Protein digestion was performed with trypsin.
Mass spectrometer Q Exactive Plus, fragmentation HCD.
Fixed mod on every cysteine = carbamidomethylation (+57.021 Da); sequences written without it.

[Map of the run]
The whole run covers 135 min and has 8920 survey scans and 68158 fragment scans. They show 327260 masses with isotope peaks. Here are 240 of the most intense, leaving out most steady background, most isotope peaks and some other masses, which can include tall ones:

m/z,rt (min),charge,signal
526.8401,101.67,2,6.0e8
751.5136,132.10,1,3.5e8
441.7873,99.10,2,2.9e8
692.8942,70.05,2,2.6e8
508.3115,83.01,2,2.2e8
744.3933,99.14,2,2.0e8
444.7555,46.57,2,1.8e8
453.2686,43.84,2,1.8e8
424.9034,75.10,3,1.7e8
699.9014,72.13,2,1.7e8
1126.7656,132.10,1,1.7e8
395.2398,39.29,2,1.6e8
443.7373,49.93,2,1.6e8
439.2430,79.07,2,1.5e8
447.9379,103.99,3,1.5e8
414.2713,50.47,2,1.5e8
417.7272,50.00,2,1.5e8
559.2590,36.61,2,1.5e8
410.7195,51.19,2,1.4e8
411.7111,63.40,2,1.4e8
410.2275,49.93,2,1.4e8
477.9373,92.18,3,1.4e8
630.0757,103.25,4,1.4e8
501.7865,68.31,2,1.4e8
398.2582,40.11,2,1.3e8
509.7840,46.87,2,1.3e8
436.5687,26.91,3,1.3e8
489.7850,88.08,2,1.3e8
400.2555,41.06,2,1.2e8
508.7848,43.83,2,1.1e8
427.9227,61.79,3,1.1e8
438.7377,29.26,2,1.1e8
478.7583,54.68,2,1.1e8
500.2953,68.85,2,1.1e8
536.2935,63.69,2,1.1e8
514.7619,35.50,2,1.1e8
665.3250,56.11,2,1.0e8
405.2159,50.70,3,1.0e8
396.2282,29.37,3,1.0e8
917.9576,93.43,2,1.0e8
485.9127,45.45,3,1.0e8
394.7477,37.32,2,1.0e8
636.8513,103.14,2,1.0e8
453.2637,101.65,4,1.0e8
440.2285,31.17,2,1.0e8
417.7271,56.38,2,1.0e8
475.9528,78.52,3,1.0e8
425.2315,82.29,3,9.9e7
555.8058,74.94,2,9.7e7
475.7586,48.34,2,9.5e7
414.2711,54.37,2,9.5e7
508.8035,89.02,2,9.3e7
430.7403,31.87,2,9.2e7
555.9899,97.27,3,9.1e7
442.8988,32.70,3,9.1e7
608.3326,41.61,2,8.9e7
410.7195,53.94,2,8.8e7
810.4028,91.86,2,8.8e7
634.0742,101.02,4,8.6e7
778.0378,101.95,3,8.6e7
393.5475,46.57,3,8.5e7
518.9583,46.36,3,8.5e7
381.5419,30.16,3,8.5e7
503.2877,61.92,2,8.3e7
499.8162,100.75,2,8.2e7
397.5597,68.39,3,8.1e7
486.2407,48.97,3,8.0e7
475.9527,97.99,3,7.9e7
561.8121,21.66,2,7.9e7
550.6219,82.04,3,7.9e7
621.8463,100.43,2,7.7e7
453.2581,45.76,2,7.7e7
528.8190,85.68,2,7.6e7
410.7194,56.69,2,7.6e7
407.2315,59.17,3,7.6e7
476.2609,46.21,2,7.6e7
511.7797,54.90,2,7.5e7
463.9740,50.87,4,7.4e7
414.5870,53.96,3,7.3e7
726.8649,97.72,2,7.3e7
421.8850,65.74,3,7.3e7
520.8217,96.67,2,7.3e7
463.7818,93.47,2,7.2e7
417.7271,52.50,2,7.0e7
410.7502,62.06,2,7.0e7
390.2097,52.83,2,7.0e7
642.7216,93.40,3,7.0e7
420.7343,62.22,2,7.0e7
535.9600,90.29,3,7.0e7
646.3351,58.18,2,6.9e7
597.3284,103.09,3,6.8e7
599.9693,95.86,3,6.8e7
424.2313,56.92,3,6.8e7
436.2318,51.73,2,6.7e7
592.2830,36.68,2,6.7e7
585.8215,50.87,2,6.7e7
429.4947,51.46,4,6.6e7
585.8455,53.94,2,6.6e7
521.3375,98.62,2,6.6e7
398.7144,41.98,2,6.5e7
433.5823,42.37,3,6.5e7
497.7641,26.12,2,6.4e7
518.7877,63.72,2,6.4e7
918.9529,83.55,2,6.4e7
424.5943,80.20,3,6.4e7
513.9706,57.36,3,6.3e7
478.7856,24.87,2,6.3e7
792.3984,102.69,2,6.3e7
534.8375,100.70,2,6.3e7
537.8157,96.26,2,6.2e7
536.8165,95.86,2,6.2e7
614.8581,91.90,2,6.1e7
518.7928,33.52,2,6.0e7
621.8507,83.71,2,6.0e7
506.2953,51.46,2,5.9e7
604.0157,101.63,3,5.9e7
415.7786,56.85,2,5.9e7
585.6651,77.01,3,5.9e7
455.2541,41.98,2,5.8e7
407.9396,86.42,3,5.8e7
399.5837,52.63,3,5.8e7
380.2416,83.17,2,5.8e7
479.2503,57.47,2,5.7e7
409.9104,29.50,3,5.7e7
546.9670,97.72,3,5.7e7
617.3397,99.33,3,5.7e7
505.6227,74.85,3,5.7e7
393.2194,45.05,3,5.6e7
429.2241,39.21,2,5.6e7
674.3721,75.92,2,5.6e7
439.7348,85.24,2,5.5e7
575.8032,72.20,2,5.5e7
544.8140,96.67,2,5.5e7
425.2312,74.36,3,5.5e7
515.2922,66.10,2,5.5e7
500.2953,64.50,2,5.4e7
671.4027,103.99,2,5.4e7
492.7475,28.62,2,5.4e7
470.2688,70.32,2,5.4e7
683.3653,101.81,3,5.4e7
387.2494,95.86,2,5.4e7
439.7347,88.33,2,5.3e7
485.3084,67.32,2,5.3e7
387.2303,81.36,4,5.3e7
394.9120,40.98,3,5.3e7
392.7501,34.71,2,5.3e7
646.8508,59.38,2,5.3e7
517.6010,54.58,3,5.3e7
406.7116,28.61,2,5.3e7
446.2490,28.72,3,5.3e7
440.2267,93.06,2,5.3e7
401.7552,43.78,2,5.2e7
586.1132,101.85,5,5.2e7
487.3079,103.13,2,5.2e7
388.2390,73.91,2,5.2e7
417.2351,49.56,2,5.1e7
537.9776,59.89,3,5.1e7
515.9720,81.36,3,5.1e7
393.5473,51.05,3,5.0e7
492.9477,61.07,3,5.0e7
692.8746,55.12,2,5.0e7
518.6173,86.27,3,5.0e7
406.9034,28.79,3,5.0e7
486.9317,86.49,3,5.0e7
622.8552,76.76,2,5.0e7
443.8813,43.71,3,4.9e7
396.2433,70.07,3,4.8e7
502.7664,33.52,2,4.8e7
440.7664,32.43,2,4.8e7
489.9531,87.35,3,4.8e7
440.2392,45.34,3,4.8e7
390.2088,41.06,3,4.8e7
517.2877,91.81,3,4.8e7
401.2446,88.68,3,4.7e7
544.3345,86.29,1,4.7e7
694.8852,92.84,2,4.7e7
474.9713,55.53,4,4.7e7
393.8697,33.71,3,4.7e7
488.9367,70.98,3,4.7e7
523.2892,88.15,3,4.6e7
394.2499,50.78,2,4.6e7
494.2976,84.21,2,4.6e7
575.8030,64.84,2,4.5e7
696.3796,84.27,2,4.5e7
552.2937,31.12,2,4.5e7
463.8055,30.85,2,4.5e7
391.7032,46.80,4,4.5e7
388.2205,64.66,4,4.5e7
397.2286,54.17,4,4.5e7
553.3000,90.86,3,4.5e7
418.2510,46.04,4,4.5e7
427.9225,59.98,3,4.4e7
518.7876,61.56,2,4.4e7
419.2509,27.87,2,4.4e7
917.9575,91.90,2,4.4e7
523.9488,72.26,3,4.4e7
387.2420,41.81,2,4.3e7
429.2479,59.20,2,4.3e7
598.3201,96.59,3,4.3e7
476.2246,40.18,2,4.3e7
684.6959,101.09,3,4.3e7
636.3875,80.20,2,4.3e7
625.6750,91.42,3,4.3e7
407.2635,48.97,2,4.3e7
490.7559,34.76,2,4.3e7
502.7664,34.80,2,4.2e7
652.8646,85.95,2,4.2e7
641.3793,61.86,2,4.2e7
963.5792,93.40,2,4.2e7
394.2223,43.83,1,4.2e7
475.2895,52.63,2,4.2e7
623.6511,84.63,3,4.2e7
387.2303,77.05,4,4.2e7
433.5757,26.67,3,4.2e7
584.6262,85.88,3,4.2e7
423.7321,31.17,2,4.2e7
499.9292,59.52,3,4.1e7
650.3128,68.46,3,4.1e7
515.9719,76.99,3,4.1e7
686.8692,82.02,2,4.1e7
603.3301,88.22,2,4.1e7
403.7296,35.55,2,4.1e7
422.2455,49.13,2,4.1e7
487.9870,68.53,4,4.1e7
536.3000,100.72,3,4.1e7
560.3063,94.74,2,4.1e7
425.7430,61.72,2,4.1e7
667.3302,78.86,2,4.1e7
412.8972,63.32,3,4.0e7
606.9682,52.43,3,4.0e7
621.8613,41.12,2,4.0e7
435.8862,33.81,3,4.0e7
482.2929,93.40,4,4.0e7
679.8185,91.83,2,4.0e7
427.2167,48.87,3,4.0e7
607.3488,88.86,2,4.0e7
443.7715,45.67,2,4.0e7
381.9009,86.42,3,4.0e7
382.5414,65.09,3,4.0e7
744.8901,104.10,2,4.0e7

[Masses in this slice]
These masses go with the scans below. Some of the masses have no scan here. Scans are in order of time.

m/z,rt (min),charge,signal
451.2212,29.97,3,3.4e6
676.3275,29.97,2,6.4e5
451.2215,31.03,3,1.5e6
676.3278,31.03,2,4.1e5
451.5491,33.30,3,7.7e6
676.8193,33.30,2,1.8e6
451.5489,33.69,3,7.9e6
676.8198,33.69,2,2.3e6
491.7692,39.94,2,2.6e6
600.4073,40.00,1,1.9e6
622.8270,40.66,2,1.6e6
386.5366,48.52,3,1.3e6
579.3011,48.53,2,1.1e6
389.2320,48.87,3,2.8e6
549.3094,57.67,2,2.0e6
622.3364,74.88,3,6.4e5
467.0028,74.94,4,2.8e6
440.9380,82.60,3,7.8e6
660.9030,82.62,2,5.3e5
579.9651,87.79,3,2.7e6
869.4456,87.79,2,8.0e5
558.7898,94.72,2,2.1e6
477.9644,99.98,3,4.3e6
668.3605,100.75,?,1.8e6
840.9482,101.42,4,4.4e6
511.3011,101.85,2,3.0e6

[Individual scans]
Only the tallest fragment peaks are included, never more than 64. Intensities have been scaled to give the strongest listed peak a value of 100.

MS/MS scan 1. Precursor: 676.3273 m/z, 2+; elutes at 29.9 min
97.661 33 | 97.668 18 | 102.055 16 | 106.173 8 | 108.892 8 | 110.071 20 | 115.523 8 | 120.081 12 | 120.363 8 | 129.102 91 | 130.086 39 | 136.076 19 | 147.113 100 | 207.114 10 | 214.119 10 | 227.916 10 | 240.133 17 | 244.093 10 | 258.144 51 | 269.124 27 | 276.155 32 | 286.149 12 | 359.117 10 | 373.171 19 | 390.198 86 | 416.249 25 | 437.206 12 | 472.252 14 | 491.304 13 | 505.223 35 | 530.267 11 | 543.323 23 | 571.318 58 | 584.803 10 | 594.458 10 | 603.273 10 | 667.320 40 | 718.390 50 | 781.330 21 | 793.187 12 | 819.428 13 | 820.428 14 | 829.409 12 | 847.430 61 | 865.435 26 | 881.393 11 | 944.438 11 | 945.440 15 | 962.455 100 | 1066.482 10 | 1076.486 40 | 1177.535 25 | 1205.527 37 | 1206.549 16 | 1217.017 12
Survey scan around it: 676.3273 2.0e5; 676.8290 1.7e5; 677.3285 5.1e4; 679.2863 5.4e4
Assignments:
147.11,y1
276.16,y2
390.20,y3
505.22,y4
781.33,y6
286.15,b2
472.25,b4
571.32,b5
718.39,b6
847.43,b7
962.46,b8
1076.49,b9
1205.53,b10
603.27,b10²⁺
129.10,y1-H2O
130.09,y1-NH3
258.14,y2-H2O
373.17,y3-NH3
269.12,b2-NH3
829.41,b7-H2O
944.44,b8-H2O
945.44,b8-NH3
102.06,a1
543.32,a5
819.43,a7
667.32,prec-H2O²⁺
244.09,internal NE
359.12,internal EN(deam)N
120.08,imm F
Shortlist:
1. ERSVVFEN(deam)NEK	secure

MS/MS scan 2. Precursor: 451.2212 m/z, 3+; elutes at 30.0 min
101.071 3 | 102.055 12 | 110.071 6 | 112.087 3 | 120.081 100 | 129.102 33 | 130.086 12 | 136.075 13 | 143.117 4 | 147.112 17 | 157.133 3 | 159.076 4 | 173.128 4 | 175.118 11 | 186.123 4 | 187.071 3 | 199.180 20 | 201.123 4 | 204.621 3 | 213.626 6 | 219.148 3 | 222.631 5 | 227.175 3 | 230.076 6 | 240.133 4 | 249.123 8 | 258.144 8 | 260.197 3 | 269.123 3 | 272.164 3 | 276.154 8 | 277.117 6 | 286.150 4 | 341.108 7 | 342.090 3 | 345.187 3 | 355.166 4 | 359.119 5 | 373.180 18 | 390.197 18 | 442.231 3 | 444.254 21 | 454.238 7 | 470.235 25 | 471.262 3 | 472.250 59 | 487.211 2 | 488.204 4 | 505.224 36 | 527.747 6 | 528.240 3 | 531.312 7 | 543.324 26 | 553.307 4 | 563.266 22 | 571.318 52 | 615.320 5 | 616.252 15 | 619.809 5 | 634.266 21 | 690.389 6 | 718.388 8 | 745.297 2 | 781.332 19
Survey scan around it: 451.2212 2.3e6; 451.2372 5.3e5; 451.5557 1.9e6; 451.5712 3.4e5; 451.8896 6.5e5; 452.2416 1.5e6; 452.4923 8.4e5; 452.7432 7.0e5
Same neutral mass as scan 1, in a different charge state and at about the same time. Shared peaks include scan 1's b4, b5, b6, y1, y2, y3, y4 and y6.
Assignments:
147.11,y1
276.15,y2
390.20,y3
505.22,y4
634.27,y5
781.33,y6
286.15,b2
373.18,b3
472.25,b4
571.32,b5
718.39,b6
129.10,y1-H2O
130.09,y1-NH3
258.14,y2-H2O
487.21,y4-H2O
616.25,y5-H2O
269.12,b2-NH3
454.24,b4-H2O
553.31,b5-H2O
102.06,a1
345.19,a3
444.25,a4
543.32,a5
690.39,a6
230.08,internal N(deam)N
249.12,internal FE-CO
277.12,internal FE
341.11,internal EN(deam)N-H2O
359.12,internal EN(deam)N
112.09,imm R-NH3
120.08,imm F
Shortlist:
1. ERSVVFEN(deam)NEK	probable
2. ERSVVFENN(deam)EK	outside chance
Positional isomers that this scan does not fully resolve.

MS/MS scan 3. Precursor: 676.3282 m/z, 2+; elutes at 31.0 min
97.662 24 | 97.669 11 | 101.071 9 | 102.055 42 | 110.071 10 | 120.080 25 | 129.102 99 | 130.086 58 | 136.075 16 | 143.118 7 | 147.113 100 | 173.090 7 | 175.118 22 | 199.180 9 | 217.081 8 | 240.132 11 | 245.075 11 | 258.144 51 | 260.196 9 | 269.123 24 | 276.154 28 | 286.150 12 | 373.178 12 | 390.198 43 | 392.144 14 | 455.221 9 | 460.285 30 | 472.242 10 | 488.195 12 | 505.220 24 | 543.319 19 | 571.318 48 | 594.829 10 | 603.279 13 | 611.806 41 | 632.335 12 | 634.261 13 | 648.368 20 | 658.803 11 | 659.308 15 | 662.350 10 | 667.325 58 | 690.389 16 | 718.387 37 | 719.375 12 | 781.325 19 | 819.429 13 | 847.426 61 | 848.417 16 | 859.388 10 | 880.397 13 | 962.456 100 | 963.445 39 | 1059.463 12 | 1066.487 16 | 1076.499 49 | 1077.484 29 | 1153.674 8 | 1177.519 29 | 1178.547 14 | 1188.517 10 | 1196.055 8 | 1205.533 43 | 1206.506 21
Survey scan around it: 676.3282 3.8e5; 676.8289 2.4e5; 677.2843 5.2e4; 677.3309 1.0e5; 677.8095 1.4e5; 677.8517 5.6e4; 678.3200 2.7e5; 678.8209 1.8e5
Same neutral mass as scan 2, at another charge. Recurring here: scan 2's b5, b6, y1, y2, y3, y4, y5 and y6.
Assignments:
147.11,y1
276.15,y2
390.20,y3
505.22,y4
634.26,y5
781.33,y6
880.40,y7
1066.49,y9
611.81,y10²⁺
286.15,b2
373.18,b3
472.24,b4
571.32,b5
718.39,b6
847.43,b7
962.46,b8
1076.50,b9
1205.53,b10
603.28,b10²⁺
129.10,y1-H2O
130.09,y1-NH3
258.14,y2-H2O
488.20,y4-NH3
269.12,b2-NH3
455.22,b4-NH3
1059.46,b9-NH3
1188.52,b10-NH3
102.06,a1
543.32,a5
690.39,a6
819.43,a7
667.33,prec-H2O²⁺
217.08,internal EN(deam)-CO
245.08,internal EN(deam)
392.14,internal FEN(deam)
120.08,imm F
Shortlist:
1. ERSVVFEN(deam)NEK	secure

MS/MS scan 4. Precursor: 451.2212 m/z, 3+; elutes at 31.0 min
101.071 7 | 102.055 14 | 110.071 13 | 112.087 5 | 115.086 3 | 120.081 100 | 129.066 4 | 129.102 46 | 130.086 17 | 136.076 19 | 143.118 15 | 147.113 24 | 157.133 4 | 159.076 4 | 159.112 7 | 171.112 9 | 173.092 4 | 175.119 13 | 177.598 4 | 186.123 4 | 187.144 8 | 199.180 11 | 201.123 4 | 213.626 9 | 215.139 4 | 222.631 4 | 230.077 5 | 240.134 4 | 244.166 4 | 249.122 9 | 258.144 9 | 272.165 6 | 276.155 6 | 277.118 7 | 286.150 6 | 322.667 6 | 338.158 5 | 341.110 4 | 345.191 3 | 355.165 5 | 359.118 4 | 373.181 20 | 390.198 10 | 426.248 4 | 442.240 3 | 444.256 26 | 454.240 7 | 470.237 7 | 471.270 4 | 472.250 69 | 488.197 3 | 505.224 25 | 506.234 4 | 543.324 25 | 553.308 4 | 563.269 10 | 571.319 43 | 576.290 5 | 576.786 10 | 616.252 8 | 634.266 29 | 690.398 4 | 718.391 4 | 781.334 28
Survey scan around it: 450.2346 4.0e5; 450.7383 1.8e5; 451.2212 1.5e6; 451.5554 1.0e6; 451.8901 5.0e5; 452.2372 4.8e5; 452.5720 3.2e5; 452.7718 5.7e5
The same precursor as scan 2. The peaks in common include scan 2's b5, b6, y1, y2, y3, y4, y5 and y6.
Assignments:
147.11,y1
276.16,y2
390.20,y3
505.22,y4
634.27,y5
781.33,y6
286.15,b2
373.18,b3
472.25,b4
571.32,b5
718.39,b6
129.10,y1-H2O
130.09,y1-NH3
258.14,y2-H2O
488.20,y4-NH3
616.25,y5-H2O
454.24,b4-H2O
553.31,b5-H2O
102.06,a1
345.19,a3
444.26,a4
543.32,a5
230.08,internal N(deam)N
249.12,internal FE-CO
277.12,internal FE
341.11,internal EN(deam)N-H2O
359.12,internal EN(deam)N
112.09,imm R-NH3
120.08,imm F
Shortlist:
1. ERSVVFEN(deam)NEK	probable
2. ERSVVFENN(deam)EK	outside chance
Positional isomers that this scan does not fully resolve.

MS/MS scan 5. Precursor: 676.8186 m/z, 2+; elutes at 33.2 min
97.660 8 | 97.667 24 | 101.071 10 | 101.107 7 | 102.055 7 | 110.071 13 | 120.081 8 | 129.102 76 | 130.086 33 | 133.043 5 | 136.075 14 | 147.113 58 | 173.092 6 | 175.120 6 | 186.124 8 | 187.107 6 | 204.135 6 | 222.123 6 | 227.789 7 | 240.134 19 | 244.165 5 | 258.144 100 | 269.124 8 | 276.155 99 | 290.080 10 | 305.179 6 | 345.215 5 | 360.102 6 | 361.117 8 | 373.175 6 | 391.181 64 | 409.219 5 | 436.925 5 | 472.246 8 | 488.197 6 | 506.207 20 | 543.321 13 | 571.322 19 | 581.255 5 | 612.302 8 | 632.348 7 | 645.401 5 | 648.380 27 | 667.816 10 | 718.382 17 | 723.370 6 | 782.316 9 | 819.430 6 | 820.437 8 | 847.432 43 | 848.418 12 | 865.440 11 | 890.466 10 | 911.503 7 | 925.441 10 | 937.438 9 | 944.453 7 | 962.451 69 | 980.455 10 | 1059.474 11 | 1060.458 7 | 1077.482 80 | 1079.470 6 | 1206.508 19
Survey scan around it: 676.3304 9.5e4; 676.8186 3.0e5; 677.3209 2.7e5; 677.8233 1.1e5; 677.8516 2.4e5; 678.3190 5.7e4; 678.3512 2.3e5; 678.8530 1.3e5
Against scan 3, the neutral mass is about 0.98 Da heavier. The peaks in common include that scan's b4, b5, b6, b7, b8, y1 and y2. Moved by the same mass: scan 3's b9 to 1077.48, b10 to 1206.51, y3 to 391.18, y4 to 506.21, y6 to 782.32.
Assignments:
147.11,y1
276.16,y2
391.18,y3
506.21,y4
782.32,y6
980.46,y8
612.30,y10²⁺
472.25,b4
571.32,b5
718.38,b6
847.43,b7
962.45,b8
1077.48,b9
1206.51,b10
129.10,y1-H2O
130.09,y1-NH3
258.14,y2-H2O
373.18,y3-H2O
488.20,y4-H2O
269.12,b2-NH3
944.45,b8-H2O
1059.47,b9-H2O
1060.46,b9-NH3
102.06,a1
543.32,a5
819.43,a7
667.82,prec-H2O²⁺
187.11,internal SV
360.10,internal EN(deam)N(deam)
101.11,imm K
120.08,imm F
Shortlist:
1. ERSVVFEN(deam)N(deam)EK	secure

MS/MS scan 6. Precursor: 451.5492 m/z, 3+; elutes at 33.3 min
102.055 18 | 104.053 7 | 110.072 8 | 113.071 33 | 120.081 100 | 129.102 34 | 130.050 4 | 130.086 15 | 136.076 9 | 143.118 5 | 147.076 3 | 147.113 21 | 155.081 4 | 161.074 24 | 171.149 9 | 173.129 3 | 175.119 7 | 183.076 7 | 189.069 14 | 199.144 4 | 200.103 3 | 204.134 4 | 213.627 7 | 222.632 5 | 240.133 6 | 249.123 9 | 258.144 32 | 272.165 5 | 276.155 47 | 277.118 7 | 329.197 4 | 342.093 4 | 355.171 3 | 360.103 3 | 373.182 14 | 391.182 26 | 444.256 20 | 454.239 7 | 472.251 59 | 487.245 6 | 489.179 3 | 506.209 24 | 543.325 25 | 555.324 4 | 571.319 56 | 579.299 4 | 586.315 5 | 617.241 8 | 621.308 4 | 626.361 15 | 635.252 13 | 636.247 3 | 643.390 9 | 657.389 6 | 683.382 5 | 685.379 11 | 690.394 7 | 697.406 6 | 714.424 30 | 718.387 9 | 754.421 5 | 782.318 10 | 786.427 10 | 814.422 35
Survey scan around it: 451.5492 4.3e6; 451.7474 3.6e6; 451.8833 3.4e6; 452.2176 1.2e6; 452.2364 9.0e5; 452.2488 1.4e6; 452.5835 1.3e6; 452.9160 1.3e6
The same neutral mass as scan 5, in a different charge state and at about the same time. Shared peaks include scan 5's b4, b5, b6, y1, y2, y3, y4 and y6.
Assignments:
147.11,y1
276.16,y2
391.18,y3
506.21,y4
635.25,y5
782.32,y6
373.18,b3
472.25,b4
571.32,b5
718.39,b6
129.10,y1-H2O
130.09,y1-NH3
258.14,y2-H2O
489.18,y4-NH3
617.24,y5-H2O
355.17,b3-H2O
454.24,b4-H2O
102.06,a1
444.26,a4
543.33,a5
690.39,a6
171.15,internal VV-CO
199.14,internal VV
249.12,internal FE-CO
277.12,internal FE
342.09,internal EN(deam)N(deam)-H2O
360.10,internal EN(deam)N(deam)
120.08,imm F
Shortlist:
1. ERSVVFEN(deam)N(deam)EK	secure

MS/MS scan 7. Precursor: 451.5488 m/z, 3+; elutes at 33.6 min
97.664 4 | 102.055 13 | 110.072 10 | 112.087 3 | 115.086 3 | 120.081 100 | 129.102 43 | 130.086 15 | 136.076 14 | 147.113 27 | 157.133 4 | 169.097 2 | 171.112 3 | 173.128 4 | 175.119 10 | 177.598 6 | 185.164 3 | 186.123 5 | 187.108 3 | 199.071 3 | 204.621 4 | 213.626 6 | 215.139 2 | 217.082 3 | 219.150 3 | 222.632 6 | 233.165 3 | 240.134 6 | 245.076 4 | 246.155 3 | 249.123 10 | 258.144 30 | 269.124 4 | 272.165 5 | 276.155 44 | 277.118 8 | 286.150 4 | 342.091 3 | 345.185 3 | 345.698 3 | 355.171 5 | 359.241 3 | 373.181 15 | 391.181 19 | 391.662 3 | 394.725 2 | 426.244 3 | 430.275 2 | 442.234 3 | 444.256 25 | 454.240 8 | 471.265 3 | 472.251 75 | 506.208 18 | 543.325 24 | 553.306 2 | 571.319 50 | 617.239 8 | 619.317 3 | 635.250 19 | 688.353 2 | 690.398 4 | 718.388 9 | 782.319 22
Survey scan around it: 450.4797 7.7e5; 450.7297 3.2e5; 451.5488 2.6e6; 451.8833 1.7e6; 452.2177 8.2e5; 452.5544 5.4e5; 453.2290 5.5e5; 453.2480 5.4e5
The same precursor as scan 6 and at about the same time. The peaks in common include scan 6's b5, b6, y1, y2, y3, y4, y5 and y6.
Assignments:
147.11,y1
276.16,y2
391.18,y3
506.21,y4
635.25,y5
782.32,y6
391.66,y6²⁺
286.15,b2
373.18,b3
472.25,b4
571.32,b5
718.39,b6
129.10,y1-H2O
130.09,y1-NH3
258.14,y2-H2O
617.24,y5-H2O
269.12,b2-NH3
355.17,b3-H2O
454.24,b4-H2O
553.31,b5-H2O
102.06,a1
345.19,a3
444.26,a4
543.33,a5
169.10,internal SV-H2O
187.11,internal SV
217.08,internal EN(deam)-CO
245.08,internal EN(deam)
249.12,internal FE-CO
277.12,internal FE
112.09,imm R-NH3
120.08,imm F
Shortlist:
1. ERSVVFEN(deam)N(deam)EK	secure

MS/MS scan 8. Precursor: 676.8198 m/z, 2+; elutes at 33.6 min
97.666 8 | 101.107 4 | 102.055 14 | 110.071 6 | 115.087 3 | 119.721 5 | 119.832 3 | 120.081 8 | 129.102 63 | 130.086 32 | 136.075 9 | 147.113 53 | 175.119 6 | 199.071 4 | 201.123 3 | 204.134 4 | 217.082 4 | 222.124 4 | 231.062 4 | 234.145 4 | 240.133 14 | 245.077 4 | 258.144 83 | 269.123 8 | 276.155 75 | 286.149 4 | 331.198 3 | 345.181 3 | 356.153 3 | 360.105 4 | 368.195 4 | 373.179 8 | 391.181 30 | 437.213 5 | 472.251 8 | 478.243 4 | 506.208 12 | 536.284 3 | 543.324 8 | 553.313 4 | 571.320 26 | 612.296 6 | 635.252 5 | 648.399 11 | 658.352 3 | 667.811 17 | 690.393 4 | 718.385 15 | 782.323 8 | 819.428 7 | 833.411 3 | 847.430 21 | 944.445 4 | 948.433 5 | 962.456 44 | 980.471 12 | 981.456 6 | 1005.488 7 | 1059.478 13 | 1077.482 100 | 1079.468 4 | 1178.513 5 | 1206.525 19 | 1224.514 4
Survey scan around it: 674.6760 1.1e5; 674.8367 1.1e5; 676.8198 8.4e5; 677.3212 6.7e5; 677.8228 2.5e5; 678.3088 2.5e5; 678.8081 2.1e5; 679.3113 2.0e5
The same neutral mass as scan 7, at another charge and at about the same time. Shared peaks include scan 7's b5, b6, y1, y2, y3, y4, y5 and y6.
Assignments:
147.11,y1
276.16,y2
391.18,y3
506.21,y4
635.25,y5
782.32,y6
612.30,y10²⁺
286.15,b2
373.18,b3
472.25,b4
571.32,b5
718.39,b6
847.43,b7
962.46,b8
1077.48,b9
1206.53,b10
129.10,y1-H2O
130.09,y1-NH3
258.14,y2-H2O
269.12,b2-NH3
356.15,b3-NH3
553.31,b5-H2O
944.45,b8-H2O
1059.48,b9-H2O
102.06,a1
543.32,a5
690.39,a6
667.81,prec-H2O²⁺
217.08,internal EN(deam)-CO
231.06,internal N(deam)N(deam)
245.08,internal EN(deam)
360.11,internal EN(deam)N(deam)
101.11,imm K
120.08,imm F
Shortlist:
1. ERSVVFEN(deam)N(deam)EK	secure

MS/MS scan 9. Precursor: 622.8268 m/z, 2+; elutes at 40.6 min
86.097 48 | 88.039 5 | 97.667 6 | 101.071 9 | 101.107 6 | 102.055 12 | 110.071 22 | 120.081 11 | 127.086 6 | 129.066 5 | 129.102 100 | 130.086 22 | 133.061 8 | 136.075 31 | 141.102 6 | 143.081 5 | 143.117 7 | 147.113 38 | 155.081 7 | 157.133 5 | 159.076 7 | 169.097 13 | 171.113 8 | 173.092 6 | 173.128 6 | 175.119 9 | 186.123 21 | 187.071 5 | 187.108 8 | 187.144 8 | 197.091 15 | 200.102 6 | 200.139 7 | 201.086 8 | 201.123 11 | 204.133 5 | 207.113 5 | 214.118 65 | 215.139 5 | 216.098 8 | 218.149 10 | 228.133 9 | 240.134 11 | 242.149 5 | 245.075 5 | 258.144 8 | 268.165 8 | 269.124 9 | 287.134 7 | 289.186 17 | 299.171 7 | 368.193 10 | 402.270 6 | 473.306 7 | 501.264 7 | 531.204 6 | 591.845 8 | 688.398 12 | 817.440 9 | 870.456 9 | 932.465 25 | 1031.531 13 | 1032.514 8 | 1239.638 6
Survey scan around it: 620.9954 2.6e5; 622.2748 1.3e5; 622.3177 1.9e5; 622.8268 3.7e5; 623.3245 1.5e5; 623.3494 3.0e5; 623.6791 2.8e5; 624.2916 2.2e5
Assignments: none
Shortlist: unidentified

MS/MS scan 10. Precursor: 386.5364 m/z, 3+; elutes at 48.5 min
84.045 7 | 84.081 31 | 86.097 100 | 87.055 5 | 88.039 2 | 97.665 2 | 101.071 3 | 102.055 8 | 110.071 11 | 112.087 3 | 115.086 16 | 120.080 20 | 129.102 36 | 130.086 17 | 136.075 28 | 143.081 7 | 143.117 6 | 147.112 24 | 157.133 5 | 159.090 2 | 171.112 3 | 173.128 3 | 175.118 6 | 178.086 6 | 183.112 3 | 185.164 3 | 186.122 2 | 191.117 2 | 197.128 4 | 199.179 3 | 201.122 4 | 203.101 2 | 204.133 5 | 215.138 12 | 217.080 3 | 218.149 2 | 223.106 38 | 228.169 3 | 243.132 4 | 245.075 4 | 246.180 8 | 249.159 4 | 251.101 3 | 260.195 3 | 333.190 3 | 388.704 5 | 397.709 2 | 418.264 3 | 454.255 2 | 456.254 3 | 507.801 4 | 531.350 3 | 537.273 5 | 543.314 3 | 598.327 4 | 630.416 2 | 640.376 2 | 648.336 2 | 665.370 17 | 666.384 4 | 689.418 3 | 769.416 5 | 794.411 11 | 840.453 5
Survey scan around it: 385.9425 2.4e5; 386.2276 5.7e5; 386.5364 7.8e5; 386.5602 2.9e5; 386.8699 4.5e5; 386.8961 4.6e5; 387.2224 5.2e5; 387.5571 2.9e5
Assignments:
147.11,y1
204.13,y2
665.37,y6
333.19,y6²⁺
794.41,y7
397.71,y7²⁺
454.26,y8²⁺
251.10,b2
129.10,y1-H2O
130.09,y1-NH3
186.12,y2-H2O
388.70,y7-H2O²⁺
223.11,a2
215.14,internal LE-CO
243.13,internal LE
84.05,imm E-H2O
84.08,imm K-NH3
86.10,imm L/I
102.06,imm E
112.09,imm R-NH3
120.08,imm F
136.08,imm Y
Shortlist:
1. SYLEGFRTGK	secure

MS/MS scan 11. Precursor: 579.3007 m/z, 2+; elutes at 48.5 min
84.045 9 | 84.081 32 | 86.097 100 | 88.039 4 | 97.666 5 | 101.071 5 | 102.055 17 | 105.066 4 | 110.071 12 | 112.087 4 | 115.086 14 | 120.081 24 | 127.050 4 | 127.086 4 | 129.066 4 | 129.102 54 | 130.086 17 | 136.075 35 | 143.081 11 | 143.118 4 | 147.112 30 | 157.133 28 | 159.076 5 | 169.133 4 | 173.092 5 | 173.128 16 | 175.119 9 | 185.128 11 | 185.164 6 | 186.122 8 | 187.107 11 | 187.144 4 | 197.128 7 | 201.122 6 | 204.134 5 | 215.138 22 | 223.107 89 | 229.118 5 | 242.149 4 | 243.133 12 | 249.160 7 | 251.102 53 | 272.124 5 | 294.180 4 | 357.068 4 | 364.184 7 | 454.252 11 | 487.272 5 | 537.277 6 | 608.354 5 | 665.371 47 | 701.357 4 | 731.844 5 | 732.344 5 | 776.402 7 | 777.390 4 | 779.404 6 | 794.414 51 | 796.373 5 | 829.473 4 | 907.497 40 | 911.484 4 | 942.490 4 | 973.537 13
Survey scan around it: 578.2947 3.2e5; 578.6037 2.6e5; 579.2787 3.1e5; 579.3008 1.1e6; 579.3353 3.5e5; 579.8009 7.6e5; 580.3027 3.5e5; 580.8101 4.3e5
The same neutral mass as scan 10, at another charge and at about the same time. Shared peaks include that scan's b2, y1, y2, y6, y7 and y8²⁺.
Assignments:
147.11,y1
204.13,y2
608.35,y5
665.37,y6
794.41,y7
907.50,y8
454.25,y8²⁺
251.10,b2
364.18,b3
129.10,y1-H2O
130.09,y1-NH3
186.12,y2-H2O
187.11,y2-NH3
776.40,y7-H2O
777.39,y7-NH3
223.11,a2
159.08,internal TG
215.14,internal LE-CO
243.13,internal LE
84.05,imm E-H2O
84.08,imm K-NH3
86.10,imm L/I
102.06,imm E
112.09,imm R-NH3
120.08,imm F
136.08,imm Y
Shortlist:
1. SYLEGFRTGK	secure

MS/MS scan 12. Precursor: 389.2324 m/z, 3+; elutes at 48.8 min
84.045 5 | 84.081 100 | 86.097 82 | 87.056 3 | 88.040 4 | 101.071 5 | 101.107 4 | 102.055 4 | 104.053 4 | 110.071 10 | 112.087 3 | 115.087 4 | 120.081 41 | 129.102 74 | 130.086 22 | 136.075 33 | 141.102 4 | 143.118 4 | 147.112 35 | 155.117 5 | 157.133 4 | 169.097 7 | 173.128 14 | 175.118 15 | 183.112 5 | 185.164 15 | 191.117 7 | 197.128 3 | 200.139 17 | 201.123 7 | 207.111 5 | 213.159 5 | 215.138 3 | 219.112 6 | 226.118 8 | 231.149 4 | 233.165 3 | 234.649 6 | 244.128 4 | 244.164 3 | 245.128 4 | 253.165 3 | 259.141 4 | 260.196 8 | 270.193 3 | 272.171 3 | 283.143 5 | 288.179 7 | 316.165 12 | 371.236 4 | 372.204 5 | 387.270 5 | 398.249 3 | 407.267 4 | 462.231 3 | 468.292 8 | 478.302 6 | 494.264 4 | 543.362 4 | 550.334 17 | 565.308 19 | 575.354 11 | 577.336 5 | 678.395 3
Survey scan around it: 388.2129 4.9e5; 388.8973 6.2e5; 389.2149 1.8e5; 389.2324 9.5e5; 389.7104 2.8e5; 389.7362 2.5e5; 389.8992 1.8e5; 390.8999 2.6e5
Assignments:
147.11,y1
260.20,y2
407.27,y3
478.30,y4
575.35,y5
288.18,y5²⁺
462.23,b4
129.10,y1-H2O
130.09,y1-NH3
259.14,b2-NH3
101.11,a1
316.17,internal PAF
84.08,imm K-NH3
86.10,imm L/I
88.04,imm D
120.08,imm F
Shortlist:
1. KFADKPAFLK at M+1	secure

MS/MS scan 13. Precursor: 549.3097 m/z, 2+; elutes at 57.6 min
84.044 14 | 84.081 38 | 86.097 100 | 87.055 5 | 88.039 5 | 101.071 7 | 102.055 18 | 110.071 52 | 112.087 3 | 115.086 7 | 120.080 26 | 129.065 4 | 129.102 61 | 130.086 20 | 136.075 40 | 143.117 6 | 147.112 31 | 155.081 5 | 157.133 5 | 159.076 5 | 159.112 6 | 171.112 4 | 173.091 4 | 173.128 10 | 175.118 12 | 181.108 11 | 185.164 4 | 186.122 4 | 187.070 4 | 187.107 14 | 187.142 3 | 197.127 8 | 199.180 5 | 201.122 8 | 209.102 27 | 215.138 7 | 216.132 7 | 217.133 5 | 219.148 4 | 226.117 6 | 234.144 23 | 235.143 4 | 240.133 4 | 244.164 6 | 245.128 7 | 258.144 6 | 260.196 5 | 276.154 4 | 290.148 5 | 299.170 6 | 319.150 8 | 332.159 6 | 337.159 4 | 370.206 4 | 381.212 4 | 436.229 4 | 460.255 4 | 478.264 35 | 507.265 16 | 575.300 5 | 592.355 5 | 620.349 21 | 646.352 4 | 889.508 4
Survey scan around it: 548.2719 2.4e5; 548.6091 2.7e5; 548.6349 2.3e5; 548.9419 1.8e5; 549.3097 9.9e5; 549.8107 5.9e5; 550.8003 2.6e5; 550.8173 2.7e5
Assignments:
147.11,y1
234.14,y2
381.21,y3
478.26,y4
889.51,y8
209.10,b2
337.16,b3
436.23,b4
507.27,b5
620.35,b6
129.10,y1-H2O
130.09,y1-NH3
216.13,y2-H2O
460.26,y4-H2O
319.15,b3-H2O
245.13,b5-H2O²⁺
181.11,a2
592.36,a6
143.12,internal VA-CO
171.11,internal VA
299.17,internal AQV
332.16,internal PFS
370.21,internal AQVA
84.04,imm Q-NH3
84.08,imm K-NH3
86.10,imm L/I
101.07,imm Q
110.07,imm H
120.08,imm F
Shortlist:
1. HAQVAIPFSK	secure

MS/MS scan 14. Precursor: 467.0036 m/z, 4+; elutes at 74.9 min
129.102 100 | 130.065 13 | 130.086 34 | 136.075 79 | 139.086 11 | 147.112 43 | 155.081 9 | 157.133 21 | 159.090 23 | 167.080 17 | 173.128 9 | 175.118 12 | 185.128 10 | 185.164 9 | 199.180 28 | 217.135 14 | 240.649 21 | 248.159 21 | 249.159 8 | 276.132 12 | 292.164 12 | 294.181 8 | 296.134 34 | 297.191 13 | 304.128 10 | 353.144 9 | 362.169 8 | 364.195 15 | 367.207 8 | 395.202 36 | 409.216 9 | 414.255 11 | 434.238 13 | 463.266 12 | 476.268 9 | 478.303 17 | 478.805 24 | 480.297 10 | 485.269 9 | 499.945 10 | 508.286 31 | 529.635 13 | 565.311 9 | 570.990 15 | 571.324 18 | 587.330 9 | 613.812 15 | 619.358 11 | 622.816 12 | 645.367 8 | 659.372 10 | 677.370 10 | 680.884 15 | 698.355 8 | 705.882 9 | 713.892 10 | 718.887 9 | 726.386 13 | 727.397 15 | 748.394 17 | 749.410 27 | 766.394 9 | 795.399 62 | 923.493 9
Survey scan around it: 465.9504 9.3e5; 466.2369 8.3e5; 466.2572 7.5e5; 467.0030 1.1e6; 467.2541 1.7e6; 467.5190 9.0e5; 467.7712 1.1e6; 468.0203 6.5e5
Assignments:
147.11,y1
248.16,y2
434.24,y3
795.40,y6
923.49,y7
622.82,y10²⁺
296.13,b3
395.20,b4
508.29,b5
129.10,y1-H2O
130.09,y1-NH3
613.81,y10-H2O²⁺
367.21,a4
362.17,internal PTY
136.08,imm Y
159.09,imm W
Shortlist:
1. GTHVLLGTYKPTYWTK	secure

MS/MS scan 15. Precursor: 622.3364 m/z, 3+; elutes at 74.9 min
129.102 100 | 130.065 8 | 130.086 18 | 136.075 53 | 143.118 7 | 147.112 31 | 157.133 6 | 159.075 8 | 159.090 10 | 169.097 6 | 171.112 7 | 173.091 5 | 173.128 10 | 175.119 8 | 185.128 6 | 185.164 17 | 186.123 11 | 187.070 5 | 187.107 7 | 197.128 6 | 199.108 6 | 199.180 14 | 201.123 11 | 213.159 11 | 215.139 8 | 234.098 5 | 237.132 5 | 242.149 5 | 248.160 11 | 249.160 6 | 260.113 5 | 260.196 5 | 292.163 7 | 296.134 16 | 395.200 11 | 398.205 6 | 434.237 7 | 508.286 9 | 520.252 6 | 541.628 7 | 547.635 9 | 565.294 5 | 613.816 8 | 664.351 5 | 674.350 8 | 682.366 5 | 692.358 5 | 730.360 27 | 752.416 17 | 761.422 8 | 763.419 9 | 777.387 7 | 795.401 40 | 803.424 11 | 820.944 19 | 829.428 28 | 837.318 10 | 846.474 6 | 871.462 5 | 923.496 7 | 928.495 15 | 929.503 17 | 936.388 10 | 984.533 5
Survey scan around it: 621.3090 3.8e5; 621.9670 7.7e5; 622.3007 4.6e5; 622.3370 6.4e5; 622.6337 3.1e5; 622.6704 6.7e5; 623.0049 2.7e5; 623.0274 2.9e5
The same neutral mass as scan 14, at another charge and at about the same time. Recurring here: scan 14's b3, b4, b5, y1, y2, y3, y6 and y7.
Assignments:
147.11,y1
248.16,y2
434.24,y3
795.40,y6
398.21,y6²⁺
923.50,y7
159.08,b2
296.13,b3
395.20,b4
508.29,b5
129.10,y1-H2O
130.09,y1-NH3
777.39,y6-H2O
613.82,y10-H2O²⁺
761.42,b8-H2O
136.08,imm Y
159.09,imm W
Shortlist:
1. GTHVLLGTYKPTYWTK	secure

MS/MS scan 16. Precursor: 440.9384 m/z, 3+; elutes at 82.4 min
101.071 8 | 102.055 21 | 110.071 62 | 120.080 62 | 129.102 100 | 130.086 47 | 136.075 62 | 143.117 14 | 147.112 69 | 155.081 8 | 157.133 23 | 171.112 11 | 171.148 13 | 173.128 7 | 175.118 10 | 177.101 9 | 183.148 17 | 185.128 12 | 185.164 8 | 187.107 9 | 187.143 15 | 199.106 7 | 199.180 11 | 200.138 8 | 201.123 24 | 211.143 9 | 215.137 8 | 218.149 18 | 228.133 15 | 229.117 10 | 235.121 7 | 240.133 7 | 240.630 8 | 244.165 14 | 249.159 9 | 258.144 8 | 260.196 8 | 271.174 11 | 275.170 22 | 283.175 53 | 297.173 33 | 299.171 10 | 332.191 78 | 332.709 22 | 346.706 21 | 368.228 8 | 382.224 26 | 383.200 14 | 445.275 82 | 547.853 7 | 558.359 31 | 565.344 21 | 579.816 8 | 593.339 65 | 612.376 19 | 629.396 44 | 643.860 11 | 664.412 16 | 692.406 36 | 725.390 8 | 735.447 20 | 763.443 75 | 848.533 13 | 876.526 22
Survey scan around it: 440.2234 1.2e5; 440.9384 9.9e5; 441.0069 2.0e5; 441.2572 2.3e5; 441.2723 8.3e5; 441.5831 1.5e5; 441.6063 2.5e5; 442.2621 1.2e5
Assignments:
147.11,y1
218.15,y2
275.17,y3
332.19,y4
445.28,y5
558.36,y6
629.40,y7
547.85,y11²⁺
612.38,y12²⁺
383.20,b3
240.63,b4²⁺
593.34,b5
297.17,b5²⁺
692.41,b6
346.71,b6²⁺
763.44,b7
382.22,b7²⁺
876.53,b8
129.10,y1-H2O
130.09,y1-NH3
200.14,y2-H2O
201.12,y2-NH3
258.14,y3-NH3
199.11,a2
565.34,a5
664.41,a6
735.45,a7
848.53,a8
143.12,internal VA-CO
157.13,internal AI-CO
171.11,internal VA
183.15,internal PL-CO
185.13,internal AI
211.14,internal PL
228.13,internal LGG
299.17,internal LGGA
102.06,imm E
Shortlist:
1. PERPLVAILGGAK	secure

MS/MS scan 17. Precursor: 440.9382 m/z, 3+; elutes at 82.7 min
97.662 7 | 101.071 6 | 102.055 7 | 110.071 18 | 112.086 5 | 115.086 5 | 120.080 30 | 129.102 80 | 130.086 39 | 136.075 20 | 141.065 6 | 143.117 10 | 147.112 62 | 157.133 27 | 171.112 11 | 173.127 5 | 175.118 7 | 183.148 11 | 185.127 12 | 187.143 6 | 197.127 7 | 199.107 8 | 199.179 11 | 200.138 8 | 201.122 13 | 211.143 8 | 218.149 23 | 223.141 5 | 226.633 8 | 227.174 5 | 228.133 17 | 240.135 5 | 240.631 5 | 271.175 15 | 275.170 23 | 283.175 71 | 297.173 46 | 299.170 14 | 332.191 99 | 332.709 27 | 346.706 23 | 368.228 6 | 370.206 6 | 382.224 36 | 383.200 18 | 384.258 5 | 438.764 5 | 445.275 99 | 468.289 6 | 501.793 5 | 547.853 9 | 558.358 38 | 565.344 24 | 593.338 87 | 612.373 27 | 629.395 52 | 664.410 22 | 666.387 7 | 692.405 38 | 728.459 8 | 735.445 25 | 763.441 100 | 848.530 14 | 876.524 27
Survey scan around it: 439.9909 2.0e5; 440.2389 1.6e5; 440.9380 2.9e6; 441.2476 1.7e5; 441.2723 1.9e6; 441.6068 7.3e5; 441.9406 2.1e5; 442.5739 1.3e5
The same precursor as scan 16 and at about the same time. Shared peaks include that scan's y2, y3, y4, y5, y6, y7, y11²⁺ and y12²⁺.
Assignments:
147.11,y1
218.15,y2
275.17,y3
332.19,y4
445.28,y5
223.14,y5²⁺
558.36,y6
629.40,y7
728.46,y8
547.85,y11²⁺
612.37,y12²⁺
383.20,b3
240.63,b4²⁺
593.34,b5
297.17,b5²⁺
692.41,b6
346.71,b6²⁺
763.44,b7
382.22,b7²⁺
876.52,b8
438.76,b8²⁺
129.10,y1-H2O
130.09,y1-NH3
200.14,y2-H2O
201.12,y2-NH3
199.11,a2
565.34,a5
664.41,a6
735.45,a7
848.53,a8
143.12,internal VA-CO
157.13,internal AI-CO
171.11,internal VA
183.15,internal PL-CO
185.13,internal AI
199.18,internal IL-CO
211.14,internal PL
227.17,internal IL
228.13,internal LGG
299.17,internal LGGA
102.06,imm E
112.09,imm R-NH3
Shortlist:
1. PERPLVAILGGAK	secure

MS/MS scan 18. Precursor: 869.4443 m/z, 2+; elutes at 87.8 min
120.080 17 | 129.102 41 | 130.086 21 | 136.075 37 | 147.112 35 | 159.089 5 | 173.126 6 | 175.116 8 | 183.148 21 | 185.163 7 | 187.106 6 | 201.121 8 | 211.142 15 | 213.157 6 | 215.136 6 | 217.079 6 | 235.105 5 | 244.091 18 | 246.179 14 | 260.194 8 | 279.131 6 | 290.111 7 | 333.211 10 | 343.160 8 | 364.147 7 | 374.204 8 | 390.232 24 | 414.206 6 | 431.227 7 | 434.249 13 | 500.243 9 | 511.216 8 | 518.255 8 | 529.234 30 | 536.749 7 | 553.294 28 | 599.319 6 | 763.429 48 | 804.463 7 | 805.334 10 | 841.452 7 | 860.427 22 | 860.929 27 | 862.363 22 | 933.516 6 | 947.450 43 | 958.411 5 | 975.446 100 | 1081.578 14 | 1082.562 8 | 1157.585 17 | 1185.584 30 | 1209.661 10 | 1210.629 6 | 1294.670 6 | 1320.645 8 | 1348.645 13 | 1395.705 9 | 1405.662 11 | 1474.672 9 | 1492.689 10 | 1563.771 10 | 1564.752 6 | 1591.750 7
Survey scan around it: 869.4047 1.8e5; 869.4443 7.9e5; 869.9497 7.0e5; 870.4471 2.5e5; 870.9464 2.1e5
Assignments:
147.11,y1
246.18,y2
333.21,y3
390.23,y4
553.29,y5
763.43,y7
414.21,b4
529.23,b5
805.33,b7
862.36,b8
975.45,b9
536.75,b10²⁺
1185.58,b11
1348.65,b12
1405.66,b13
1492.69,b14
1591.75,b15
129.10,y1-H2O
130.09,y1-NH3
1563.77,y15-H2O
1564.75,y15-NH3
958.41,b9-NH3
1474.67,b14-H2O
947.45,a9
1157.59,a11
1320.65,a12
860.43,prec-H2O²⁺
860.93,prec-NH3²⁺
183.15,internal IP-CO
187.11,internal SV
211.14,internal IP
374.20,internal PIY
431.23,internal PIYG
518.26,internal PIYGS
120.08,imm F
136.08,imm Y
Shortlist:
1. RAGEDFEGIPIYGSVK	secure

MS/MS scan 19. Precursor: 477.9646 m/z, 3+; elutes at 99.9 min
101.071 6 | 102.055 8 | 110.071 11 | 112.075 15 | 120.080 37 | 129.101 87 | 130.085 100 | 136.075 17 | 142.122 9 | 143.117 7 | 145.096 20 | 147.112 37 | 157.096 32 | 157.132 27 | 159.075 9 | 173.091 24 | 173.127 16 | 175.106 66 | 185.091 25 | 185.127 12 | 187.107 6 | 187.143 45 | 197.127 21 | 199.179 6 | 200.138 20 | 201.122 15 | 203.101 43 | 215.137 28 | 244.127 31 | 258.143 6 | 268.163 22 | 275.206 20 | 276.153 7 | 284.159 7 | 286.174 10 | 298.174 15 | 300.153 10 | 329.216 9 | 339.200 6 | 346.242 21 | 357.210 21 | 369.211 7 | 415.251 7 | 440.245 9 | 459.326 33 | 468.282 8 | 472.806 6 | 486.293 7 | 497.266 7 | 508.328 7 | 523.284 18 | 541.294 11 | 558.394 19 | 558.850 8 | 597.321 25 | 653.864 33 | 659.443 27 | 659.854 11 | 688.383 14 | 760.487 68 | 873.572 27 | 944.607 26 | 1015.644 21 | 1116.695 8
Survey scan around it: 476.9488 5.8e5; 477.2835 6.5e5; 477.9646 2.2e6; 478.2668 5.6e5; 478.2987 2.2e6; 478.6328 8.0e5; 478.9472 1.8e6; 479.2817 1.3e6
Assignments:
147.11,y1
760.49,y7
873.57,y8
944.61,y9
472.81,y9²⁺
1015.64,y10
508.33,y10²⁺
1116.70,y11
558.85,y11²⁺
203.10,b2
129.10,y1-H2O
130.09,y1-NH3
185.09,b2-H2O
298.17,b3-H2O
541.29,b6-H2O
175.11,a2
244.13,internal TAA
268.16,internal LTA-H2O
286.17,internal LTA
357.21,internal LTAA
Shortlist:
1. TTLTAAIATVLSK(me)K	outside chance

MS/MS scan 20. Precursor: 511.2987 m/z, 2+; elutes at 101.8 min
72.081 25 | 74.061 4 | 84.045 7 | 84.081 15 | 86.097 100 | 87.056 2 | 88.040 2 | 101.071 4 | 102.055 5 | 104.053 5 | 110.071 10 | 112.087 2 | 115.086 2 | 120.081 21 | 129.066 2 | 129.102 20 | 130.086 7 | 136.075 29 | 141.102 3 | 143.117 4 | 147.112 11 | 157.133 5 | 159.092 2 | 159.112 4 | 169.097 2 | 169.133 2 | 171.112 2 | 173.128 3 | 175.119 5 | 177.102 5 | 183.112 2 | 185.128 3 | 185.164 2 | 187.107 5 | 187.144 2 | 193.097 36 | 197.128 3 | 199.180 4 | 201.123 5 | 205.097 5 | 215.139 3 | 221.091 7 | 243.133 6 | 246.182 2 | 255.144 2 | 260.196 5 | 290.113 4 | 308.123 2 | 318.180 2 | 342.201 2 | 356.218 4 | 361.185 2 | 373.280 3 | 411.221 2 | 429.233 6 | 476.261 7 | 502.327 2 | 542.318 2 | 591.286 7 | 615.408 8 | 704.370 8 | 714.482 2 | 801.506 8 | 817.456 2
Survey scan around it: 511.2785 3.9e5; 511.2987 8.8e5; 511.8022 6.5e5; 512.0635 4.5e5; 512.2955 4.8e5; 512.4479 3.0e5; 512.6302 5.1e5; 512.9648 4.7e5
Assignments:
147.11,y1
260.20,y2
373.28,y3
502.33,y4
615.41,y5
801.51,y7
221.09,b2
308.12,b3
129.10,y1-H2O
130.09,y1-NH3
290.11,b3-H2O
193.10,a2
159.11,internal SV-CO
169.10,internal SV-H2O
187.11,internal SV
215.14,internal LE-CO
243.13,internal LE
342.20,internal VLE
356.22,internal LEI
429.23,internal SVLE
72.08,imm V
84.05,imm E-H2O
84.08,imm K-NH3
86.10,imm L/I
102.06,imm E
136.08,imm Y
Shortlist:
1. GYSVLEILK	probable

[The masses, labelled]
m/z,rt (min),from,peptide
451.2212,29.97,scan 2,ERSVVFEN(deam)NEK (site uncertain)
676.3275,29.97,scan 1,ERSVVFEN(deam)NEK
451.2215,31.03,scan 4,ERSVVFEN(deam)NEK (site uncertain)
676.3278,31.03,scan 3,ERSVVFEN(deam)NEK
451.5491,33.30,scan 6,ERSVVFEN(deam)N(deam)EK
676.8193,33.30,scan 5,ERSVVFEN(deam)N(deam)EK
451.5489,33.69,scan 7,ERSVVFEN(deam)N(deam)EK
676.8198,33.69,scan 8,ERSVVFEN(deam)N(deam)EK
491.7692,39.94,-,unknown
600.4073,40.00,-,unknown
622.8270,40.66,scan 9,unknown
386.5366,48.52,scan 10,SYLEGFRTGK
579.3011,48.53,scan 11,SYLEGFRTGK
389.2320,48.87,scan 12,KFADKPAFLK at M+1
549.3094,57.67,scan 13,HAQVAIPFSK
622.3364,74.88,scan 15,GTHVLLGTYKPTYWTK
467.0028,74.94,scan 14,GTHVLLGTYKPTYWTK
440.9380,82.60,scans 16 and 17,PERPLVAILGGAK
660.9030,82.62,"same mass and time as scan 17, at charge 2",PERPLVAILGGAK
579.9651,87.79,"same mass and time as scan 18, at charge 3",RAGEDFEGIPIYGSVK
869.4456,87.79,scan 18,RAGEDFEGIPIYGSVK
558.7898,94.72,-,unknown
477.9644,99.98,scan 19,TTLTAAIATVLSK(me)K (only a guess)
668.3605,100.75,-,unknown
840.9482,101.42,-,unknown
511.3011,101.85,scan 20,GYSVLEILK